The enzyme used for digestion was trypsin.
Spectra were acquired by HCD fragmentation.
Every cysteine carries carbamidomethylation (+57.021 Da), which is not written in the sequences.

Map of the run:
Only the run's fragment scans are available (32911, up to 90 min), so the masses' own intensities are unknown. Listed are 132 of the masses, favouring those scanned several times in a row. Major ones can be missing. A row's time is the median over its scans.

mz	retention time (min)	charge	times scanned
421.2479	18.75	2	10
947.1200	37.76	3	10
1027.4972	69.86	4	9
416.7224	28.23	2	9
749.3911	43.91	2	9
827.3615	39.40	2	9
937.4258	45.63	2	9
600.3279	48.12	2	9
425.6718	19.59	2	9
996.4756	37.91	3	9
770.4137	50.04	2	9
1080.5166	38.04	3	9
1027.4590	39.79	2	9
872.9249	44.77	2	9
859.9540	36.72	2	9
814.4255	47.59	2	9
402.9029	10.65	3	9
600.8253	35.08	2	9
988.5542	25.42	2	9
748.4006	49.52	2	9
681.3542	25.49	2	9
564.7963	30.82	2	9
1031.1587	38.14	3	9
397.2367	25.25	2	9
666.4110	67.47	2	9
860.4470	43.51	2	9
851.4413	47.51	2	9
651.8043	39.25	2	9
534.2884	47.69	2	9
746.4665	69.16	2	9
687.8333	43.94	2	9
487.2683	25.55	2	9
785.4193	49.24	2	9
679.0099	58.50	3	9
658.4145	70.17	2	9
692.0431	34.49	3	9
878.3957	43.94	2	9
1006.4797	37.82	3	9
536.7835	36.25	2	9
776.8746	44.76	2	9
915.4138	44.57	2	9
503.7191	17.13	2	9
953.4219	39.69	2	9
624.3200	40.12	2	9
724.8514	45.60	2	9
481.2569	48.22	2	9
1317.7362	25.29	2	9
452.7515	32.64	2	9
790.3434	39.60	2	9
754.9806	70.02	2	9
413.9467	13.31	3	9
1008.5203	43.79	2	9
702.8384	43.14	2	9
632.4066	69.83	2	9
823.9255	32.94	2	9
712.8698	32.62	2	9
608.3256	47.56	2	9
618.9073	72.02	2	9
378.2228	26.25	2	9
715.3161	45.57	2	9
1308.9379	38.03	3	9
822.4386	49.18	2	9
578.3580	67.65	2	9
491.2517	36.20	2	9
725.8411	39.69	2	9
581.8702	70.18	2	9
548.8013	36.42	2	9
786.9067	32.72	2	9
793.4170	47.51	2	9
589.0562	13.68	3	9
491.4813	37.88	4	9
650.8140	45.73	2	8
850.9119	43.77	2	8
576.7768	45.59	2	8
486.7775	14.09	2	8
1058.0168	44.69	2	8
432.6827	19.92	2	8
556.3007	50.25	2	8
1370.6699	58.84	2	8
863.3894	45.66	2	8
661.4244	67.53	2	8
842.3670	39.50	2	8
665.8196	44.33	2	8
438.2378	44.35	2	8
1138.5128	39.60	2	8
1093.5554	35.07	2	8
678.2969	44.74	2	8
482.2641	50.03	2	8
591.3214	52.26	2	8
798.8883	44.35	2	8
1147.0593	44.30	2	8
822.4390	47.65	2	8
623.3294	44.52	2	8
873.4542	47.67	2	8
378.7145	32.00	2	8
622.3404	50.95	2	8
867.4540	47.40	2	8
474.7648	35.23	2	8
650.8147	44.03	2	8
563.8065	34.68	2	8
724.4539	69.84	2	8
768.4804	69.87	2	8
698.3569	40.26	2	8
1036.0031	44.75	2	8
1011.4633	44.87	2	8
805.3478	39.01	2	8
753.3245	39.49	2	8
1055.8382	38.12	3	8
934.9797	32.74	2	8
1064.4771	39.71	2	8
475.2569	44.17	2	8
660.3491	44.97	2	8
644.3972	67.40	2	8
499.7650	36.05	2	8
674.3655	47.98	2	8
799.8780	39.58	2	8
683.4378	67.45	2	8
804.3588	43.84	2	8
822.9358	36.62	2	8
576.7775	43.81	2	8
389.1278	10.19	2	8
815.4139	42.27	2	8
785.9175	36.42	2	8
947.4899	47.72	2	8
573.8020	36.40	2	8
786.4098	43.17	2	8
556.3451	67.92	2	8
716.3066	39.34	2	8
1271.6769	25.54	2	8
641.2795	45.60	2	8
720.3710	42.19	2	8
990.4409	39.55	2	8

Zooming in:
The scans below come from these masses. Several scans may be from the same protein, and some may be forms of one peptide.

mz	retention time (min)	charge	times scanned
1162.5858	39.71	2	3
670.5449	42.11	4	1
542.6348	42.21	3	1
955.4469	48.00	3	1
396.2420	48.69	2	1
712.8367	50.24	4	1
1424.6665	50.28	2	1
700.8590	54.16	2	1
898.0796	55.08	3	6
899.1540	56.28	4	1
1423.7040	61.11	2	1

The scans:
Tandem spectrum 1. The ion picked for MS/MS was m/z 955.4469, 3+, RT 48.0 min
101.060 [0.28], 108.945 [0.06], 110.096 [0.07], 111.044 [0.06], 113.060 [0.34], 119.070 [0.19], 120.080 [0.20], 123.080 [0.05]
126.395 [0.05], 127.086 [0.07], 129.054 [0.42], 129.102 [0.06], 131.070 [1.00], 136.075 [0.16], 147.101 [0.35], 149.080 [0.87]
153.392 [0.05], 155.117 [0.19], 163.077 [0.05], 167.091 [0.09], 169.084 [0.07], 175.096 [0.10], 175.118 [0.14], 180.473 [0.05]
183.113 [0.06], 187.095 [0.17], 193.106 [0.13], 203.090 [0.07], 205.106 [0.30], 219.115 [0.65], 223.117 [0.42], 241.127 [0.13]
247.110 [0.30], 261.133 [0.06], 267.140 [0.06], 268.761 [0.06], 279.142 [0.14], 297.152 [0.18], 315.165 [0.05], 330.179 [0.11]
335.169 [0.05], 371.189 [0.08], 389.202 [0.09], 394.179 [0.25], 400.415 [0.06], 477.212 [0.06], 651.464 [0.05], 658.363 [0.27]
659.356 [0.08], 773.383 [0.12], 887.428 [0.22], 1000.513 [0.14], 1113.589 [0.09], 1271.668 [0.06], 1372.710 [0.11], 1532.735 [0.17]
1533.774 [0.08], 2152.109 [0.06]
Candidates:
1. M[+15.9949]VFTSSADGGSYICTGTLLNN[+0.9840]GNSPKR - 0.85
2. other - 0.15
Fragment assignments:
- 219.115: a2
- 247.110: b2
- 658.363: y6
- 394.179: b3
- 887.428: y8
- 120.080: imm F
- 1532.735: y14
- 136.075: imm Y
- 1000.513: y9
- 175.118: y1
- 773.383: y7
- 1372.710: y13
- 330.179: b3-CH4SO
- 1113.589: y10
- 1271.668: y12
- 183.113: b2-CH4SO
- 477.212: b4-H2O

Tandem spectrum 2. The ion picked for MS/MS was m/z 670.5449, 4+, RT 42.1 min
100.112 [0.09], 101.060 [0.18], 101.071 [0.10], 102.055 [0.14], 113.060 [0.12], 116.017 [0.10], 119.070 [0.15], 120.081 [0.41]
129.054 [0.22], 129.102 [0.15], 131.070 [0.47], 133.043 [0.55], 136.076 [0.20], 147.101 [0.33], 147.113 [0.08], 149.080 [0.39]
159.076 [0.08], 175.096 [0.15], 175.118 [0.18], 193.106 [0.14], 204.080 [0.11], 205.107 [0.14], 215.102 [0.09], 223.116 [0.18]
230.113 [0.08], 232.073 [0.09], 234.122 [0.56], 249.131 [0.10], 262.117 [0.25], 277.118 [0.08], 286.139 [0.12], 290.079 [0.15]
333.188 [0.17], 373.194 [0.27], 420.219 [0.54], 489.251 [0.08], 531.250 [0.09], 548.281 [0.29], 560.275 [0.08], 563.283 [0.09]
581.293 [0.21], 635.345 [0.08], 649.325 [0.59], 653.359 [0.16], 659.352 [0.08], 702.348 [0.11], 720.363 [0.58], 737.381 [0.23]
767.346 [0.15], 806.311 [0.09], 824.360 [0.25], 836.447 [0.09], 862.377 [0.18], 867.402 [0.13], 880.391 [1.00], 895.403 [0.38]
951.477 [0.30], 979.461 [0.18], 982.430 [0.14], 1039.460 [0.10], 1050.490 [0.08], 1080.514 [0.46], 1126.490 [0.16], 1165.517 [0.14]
Candidates:
1. AGYRDGFGASGSCEVDAVCATQSGTR - 0.99
Fragment assignments:
- 880.391: y8
- 649.325: y6
- 720.363: y7
- 133.043: imm C(cam)
- 420.219: y4
- 120.081: imm F
- 895.403: b9
- 548.281: y5
- 824.360: b8
- 262.117: internal GFG
- 136.076: imm Y
- 979.461: y9
- 862.377: y8-H2O
- 175.118: y1
- 333.188: y3
- 1126.490: b12
- 290.079: internal CE
- 767.346: b7
- 982.430: b10
- 1165.517: y11
- 102.055: imm E
- 286.139: internal VDA
- 204.080: internal CA-CO
- 702.348: y7-H2O
- 1039.460: b11
- 101.071: a2
- 232.073: internal CA
- 215.102: internal VD
- 531.250: y5-NH3
- 159.076: internal AS
- 230.113: internal TQ
- 1050.490: y10

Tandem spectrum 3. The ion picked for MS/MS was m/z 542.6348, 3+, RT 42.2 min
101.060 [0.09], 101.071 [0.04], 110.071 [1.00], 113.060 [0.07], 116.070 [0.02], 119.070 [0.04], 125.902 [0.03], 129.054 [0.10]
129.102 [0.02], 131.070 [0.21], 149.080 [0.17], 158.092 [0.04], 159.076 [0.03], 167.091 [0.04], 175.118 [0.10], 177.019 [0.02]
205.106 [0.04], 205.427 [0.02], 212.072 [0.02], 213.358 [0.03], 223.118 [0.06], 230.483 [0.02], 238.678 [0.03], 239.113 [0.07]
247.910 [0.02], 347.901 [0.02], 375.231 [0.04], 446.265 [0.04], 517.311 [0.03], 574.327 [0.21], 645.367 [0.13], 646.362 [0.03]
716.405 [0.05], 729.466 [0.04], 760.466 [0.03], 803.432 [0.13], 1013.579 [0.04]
Candidates:
1. HTARFPISAAGAASLR - 0.99
Fragment assignments:
- 110.071: imm H
- 574.327: y6
- 645.367: y7
- 803.432: y9
- 175.118: y1
- 239.113: b2
- 716.405: y8
- 446.265: y4
- 1013.579: y11
- 158.092: y1-NH3
- 375.231: y3
- 517.311: y5
- 159.076: internal SA

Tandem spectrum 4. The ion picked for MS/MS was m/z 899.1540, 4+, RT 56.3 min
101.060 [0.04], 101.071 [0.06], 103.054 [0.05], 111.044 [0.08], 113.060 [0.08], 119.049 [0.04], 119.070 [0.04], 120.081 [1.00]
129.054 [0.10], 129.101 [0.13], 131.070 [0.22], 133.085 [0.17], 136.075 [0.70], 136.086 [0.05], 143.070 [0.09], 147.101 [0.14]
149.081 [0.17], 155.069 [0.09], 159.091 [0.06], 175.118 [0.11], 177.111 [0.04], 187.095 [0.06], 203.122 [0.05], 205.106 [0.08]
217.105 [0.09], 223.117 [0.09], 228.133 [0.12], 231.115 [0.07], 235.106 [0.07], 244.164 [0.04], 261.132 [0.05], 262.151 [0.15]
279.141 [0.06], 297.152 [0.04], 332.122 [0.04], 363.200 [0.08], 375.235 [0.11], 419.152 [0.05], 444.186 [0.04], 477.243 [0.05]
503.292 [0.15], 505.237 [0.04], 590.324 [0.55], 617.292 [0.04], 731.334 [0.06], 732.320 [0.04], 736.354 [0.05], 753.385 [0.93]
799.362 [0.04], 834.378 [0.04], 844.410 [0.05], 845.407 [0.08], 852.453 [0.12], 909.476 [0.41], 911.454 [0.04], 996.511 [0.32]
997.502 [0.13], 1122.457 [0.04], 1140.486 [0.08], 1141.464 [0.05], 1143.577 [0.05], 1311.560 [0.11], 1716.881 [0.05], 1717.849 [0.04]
Candidates:
1. GGLYGGPSYCGAPTSQRNDYFSDFSGVYSQISR - 0.90
Fragment assignments:
- 120.081: imm F
- 753.385: y6
- 136.075: imm Y
- 590.324: y5
- 909.476: y8
- 996.511: y9
- 262.151: y2
- 503.292: y4
- 228.133: b3
- 852.453: y7
- 175.118: y1
- 375.235: y3
- 1140.486: b12
- 235.106: internal FS
- 101.071: imm Q
- 477.243: a6
- 1143.577: y10
- 736.354: y6-NH3
- 1122.457: b12-H2O
- 834.378: b9-H2O
- 505.237: b6

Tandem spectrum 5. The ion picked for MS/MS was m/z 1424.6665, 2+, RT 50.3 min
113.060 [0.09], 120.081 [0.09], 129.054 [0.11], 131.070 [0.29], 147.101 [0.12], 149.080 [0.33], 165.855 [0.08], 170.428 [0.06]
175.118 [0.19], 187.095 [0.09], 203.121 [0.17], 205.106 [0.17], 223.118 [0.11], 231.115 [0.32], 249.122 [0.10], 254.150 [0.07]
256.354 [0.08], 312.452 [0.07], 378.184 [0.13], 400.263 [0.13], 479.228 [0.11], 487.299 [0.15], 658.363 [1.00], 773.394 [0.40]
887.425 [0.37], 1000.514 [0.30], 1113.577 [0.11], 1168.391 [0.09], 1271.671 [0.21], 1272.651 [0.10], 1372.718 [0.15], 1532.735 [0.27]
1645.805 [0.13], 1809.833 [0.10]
Against scan 1, this peptide measures about 16.00 Da lighter. Shared peaks include that scan's y1, y6, y7, y8, y9, y12, y13 and y14. Moved by the same mass: scan 1's b2 to 231.115, b3 to 378.184.
Candidates:
1. MVFTSSADGGSYICTGTLLNN[+0.9840]GNSPKR - 0.98
Fragment assignments:
- 658.363: y6
- 773.394: y7
- 887.425: y8
- 231.115: b2
- 1000.514: y9
- 1532.735: y14
- 1271.671: y12
- 175.118: y1
- 203.121: a2
- 1372.718: y13
- 487.299: y4
- 378.184: b3
- 400.263: y3
- 1645.805: y15
- 479.228: b4
- 249.122: internal FT
- 120.081: imm F

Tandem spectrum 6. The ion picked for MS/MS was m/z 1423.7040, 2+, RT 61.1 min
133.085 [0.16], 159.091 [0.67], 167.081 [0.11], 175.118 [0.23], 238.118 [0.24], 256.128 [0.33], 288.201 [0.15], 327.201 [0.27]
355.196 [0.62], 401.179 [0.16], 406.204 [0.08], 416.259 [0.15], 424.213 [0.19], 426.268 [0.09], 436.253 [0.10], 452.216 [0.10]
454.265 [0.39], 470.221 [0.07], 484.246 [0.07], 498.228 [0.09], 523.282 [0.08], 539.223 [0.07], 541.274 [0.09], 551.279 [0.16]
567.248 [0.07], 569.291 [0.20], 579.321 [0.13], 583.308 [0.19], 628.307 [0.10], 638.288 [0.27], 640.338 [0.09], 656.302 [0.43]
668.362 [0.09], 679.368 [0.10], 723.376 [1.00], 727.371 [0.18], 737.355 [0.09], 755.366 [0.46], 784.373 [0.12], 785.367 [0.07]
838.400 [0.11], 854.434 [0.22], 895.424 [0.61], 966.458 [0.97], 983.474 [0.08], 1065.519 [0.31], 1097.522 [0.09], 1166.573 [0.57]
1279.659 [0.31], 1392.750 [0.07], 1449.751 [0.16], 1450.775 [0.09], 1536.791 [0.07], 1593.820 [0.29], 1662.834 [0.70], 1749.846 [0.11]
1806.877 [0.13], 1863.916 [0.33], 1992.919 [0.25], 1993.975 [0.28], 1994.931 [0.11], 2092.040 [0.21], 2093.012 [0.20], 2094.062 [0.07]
Candidates:
1. VDWPSAVVEGGSS[-18.0106]GSGLLTVAGDGSYQLR - 0.85
2. other - 0.15
Fragment assignments:
- 723.376: y6
- 966.458: y9
- 1662.834: y17
- 159.091: imm W
- 355.196: internal PSAV
- 895.424: y8
- 1166.573: y11
- 755.366: b7
- 656.302: b6
- 454.265: internal PSAVV
- 1863.916: y20
- 256.128: internal PSA
- 1065.519: y10
- 1279.659: y12
- 1593.820: y16
- 638.288: b6-H2O
- 1992.919: y21
- 238.118: internal PSA-H2O
- 175.118: y1
- 854.434: b8
- 2092.040: y22
- 583.308: internal PSAVVE
- 727.371: a7
- 401.179: b3
- 1449.751: y14
- 288.201: y2
- 416.259: y3
- 1806.877: y19
- 579.321: y4
- 1749.846: y18
- 838.400: y7
- 628.307: a6
- 737.355: b7-H2O
- 1097.522: b11
- 498.228: b4
- 983.474: b9
- 1536.791: y15
- 1392.750: y13
- 567.248: b5-H2O

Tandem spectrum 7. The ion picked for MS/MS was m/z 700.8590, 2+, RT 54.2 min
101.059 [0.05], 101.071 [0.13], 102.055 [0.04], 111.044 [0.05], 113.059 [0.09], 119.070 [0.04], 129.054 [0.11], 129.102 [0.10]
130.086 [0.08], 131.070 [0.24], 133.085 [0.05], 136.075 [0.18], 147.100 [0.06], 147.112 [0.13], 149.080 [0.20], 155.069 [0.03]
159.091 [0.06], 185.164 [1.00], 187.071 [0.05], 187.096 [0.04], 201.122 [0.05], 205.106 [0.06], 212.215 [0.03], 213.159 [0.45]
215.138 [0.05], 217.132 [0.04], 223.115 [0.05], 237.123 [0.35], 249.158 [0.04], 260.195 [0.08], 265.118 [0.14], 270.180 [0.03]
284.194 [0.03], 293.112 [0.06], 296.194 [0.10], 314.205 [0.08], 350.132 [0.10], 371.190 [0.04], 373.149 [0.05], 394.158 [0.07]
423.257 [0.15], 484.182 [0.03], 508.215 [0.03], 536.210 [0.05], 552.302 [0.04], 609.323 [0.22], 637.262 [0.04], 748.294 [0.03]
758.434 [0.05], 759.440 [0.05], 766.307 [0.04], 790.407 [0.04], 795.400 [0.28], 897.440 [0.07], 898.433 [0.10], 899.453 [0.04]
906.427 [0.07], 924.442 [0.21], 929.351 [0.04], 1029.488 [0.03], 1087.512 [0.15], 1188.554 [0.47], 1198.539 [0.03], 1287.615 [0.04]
Candidates:
1. IVTYEWGEYIK - 0.99
Fragment assignments:
- 185.164: a2
- 1188.554: y9
- 213.159: b2
- 237.123: internal TY-CO
- 795.400: y6
- 609.323: y5
- 924.442: y7
- 136.075: imm Y
- 423.257: y3
- 1087.512: y8
- 265.118: internal TY
- 147.112: y1
- 129.102: y1-H2O
- 350.132: internal GEY
- 296.194: b3-H2O
- 314.205: b3
- 130.086: y1-NH3
- 260.195: y2
- 394.158: internal TYE
- 906.427: y7-H2O
- 159.091: imm W
- 293.112: internal YE
- 201.122: internal VT
- 187.071: internal GE
- 536.210: internal YEWG
- 373.149: internal EWG
- 552.302: y4
- 1287.615: y10
- 102.055: imm E

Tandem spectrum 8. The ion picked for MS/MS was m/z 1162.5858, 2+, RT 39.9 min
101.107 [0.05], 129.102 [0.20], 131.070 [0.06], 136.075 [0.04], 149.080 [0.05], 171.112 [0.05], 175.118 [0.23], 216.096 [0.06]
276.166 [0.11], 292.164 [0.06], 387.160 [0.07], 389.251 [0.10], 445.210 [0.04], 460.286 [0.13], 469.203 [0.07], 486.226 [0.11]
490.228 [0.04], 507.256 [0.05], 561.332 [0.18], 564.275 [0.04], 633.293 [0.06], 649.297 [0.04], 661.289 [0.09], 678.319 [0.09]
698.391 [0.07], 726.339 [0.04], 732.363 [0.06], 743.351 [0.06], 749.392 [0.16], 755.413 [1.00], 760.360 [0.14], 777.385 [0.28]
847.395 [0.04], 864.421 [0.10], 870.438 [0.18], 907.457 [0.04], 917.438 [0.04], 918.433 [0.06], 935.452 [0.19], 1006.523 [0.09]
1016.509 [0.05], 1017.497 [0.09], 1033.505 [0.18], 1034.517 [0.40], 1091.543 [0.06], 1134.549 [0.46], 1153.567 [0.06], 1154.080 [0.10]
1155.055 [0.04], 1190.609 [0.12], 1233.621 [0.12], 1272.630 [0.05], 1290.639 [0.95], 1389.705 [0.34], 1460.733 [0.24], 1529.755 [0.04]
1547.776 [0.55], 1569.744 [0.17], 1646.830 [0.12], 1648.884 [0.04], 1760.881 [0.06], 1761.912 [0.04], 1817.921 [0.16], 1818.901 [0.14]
Candidates:
1. KYSQGNVSAVGVTYDGHTALTR - 0.99
Fragment assignments:
- 755.413: y7
- 1290.639: y12
- 1547.776: y15
- 1134.549: y10
- 1034.517: b10
- 1389.705: y13
- 777.385: b7
- 1460.733: y14
- 175.118: y1
- 935.452: b9
- 870.438: y8
- 561.332: y5
- 1033.505: y9
- 1569.744: b15
- 749.392: a7
- 1817.921: y18
- 760.360: b7-NH3
- 460.286: y4
- 1190.609: b12
- 1646.830: y16
- 1233.621: y11
- 276.166: y2
- 1154.080: p-NH3^2
- 389.251: y3
- 864.421: b8
- 678.319: b6
- 661.289: b6-NH3
- 1017.497: b10-NH3
- 1006.523: a10
- 698.391: y6
- 387.160: internal SQGN
- 1153.567: p-H2O^2
- 216.096: internal SQ
- 1091.543: b11
- 918.433: b9-NH3
- 1760.881: y17
- 292.164: b2
- 1272.630: y12-H2O
- 101.107: a1
- 1016.509: b10-H2O
- 507.256: b4
- 171.112: internal AV
- 564.275: b5
- 917.438: b9-H2O
- 490.228: b4-NH3
- 1529.755: y15-H2O
- 907.457: a9
- 136.075: imm Y
- 847.395: b8-NH3

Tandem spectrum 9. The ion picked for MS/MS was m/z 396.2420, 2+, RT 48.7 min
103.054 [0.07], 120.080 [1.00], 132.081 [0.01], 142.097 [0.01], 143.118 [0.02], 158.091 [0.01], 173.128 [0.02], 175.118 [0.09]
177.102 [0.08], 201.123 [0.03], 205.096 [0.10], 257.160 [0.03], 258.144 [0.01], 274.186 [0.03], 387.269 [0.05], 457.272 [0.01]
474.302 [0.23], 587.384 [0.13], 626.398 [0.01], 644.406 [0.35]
Candidates:
1. FGLSVLR - 0.50
2. FGISVLR - 0.50
Mass alone cannot separate the I and L versions.
Source protein: Voltage-dependent R-type calcium channel subunit alpha-1E (CACNA1E, Q15878) (or a close relative)
Fragment assignments under the best match:
- 120.080: imm F
- 644.406: y6
- 474.302: y4
- 587.384: y5
- 205.096: b2
- 175.118: y1
- 177.102: a2
- 387.269: y3
- 201.123: internal LS
- 173.128: internal LS-CO
- 626.398: y6-H2O
- 258.144: internal GLS
- 158.091: y1-NH3
- 457.272: y4-NH3

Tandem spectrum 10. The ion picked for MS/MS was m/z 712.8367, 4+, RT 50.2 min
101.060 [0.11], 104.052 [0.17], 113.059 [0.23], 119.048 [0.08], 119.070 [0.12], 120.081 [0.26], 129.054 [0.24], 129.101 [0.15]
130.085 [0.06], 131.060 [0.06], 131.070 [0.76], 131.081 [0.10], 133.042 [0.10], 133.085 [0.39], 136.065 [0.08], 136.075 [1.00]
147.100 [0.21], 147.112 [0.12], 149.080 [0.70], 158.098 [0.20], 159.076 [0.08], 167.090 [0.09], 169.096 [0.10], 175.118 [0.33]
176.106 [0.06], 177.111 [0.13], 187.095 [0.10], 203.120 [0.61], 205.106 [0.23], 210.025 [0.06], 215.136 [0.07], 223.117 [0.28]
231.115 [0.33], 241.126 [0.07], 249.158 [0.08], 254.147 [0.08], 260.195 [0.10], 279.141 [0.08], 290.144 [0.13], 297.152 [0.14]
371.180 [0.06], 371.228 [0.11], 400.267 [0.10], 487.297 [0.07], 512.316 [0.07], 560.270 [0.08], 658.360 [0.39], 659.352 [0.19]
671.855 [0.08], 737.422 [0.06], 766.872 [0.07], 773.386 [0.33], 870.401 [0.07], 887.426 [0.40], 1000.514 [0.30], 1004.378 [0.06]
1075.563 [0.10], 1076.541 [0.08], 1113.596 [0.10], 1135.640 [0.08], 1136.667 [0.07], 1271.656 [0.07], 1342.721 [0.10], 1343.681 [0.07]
Same neutral mass as scan 5, in a different charge state and at about the same time. Recurring here: scan 5's y1, y3, y4, y6, y7, y8, y9 and y12.
Candidates:
1. MVFTSSADGGSYICTGTLLNN[+0.9840]GNSPKR - 0.85
2. other - 0.15
Fragment assignments:
- 136.075: imm Y
- 203.120: a2
- 887.426: y8
- 658.360: y6
- 231.115: b2
- 175.118: y1
- 773.386: y7
- 1000.514: y9
- 120.081: imm F
- 104.052: imm M
- 131.081: internal SA-CO
- 400.267: y3
- 133.042: imm C(cam)
- 1113.596: y10
- 159.076: internal SA
- 766.872: y14^2
- 487.297: y4
- 1271.656: y12
- 870.401: y8-NH3

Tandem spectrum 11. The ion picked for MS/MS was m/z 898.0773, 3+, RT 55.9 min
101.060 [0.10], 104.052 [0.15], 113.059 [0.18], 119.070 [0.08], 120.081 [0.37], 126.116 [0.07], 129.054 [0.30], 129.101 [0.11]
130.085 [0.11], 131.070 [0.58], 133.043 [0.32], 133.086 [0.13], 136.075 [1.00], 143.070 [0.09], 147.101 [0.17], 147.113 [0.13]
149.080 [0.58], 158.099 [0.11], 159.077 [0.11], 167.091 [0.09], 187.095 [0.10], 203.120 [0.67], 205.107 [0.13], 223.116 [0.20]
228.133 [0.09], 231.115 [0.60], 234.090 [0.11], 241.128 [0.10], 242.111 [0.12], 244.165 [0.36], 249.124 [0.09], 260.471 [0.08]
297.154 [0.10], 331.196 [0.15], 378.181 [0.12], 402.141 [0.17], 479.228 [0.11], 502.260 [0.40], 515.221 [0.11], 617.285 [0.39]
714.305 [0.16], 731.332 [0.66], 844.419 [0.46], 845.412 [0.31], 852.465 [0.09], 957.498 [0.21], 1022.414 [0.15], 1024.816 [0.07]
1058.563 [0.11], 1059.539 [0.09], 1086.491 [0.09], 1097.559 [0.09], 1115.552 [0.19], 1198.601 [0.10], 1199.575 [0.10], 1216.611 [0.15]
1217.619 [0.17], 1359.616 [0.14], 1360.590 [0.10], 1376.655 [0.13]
Against scan 10, this peptide measures about 156.11 Da lighter. Shared peaks include scan 10's b2. Shifted by that mass: that scan's y3 to 244.165 (y2 here), y4 to 331.196 (y3 here), y6 to 502.260 (y5 here), y7 to 617.285 (y6 here), y8 to 731.332 (y7 here).
Candidates:
1. MVFTSSADGGSYICTGTLLNN[+0.9840]GNSPK - 0.98
Fragment assignments:
- 136.075: imm Y
- 203.120: a2
- 731.332: y7
- 231.115: b2
- 844.419: y8
- 502.260: y5
- 617.285: y6
- 120.081: imm F
- 244.165: y2
- 133.043: imm C(cam)
- 957.498: y9
- 1115.552: y11
- 1217.619: y12 13C
- 714.305: y7-NH3
- 331.196: y3
- 1022.414: b11-H2O
- 1216.611: y12
- 104.052: imm M
- 1359.616: y13-NH3
- 1376.655: y13
- 147.113: y1
- 378.181: b3
- 1058.563: y10
- 159.077: internal SA
- 130.085: y1-NH3
- 129.101: y1-H2O
- 479.228: b4
- 1198.601: y12-H2O
- 1199.575: y12-NH3
- 249.124: internal FT
- 228.133: internal LN
- 1097.559: y11-H2O

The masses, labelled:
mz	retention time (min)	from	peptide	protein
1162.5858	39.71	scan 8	KYSQGNVSAVGVTYDGHTALTR	-
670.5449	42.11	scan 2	AGYRDGFGASGSCEVDAVCATQSGTR	-
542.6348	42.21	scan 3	HTARFPISAAGAASLR	-
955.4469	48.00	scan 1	M[+15.9949]VFTSSADGGSYICTGTLLNN[+0.9840]GNSPKR	-
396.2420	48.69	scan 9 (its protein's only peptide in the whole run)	FGLSVLR (I or L uncertain)	CACNA1E (or a close relative) (rests on one peptide)
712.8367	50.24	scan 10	MVFTSSADGGSYICTGTLLNN[+0.9840]GNSPKR	-
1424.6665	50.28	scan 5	MVFTSSADGGSYICTGTLLNN[+0.9840]GNSPKR	-
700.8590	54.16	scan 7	IVTYEWGEYIK	-
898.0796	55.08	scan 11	MVFTSSADGGSYICTGTLLNN[+0.9840]GNSPK	-
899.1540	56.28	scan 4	GGLYGGPSYCGAPTSQRNDYFSDFSGVYSQISR	-
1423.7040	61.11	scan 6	VDWPSAVVEGGSS[-18.0106]GSGLLTVAGDGSYQLR	-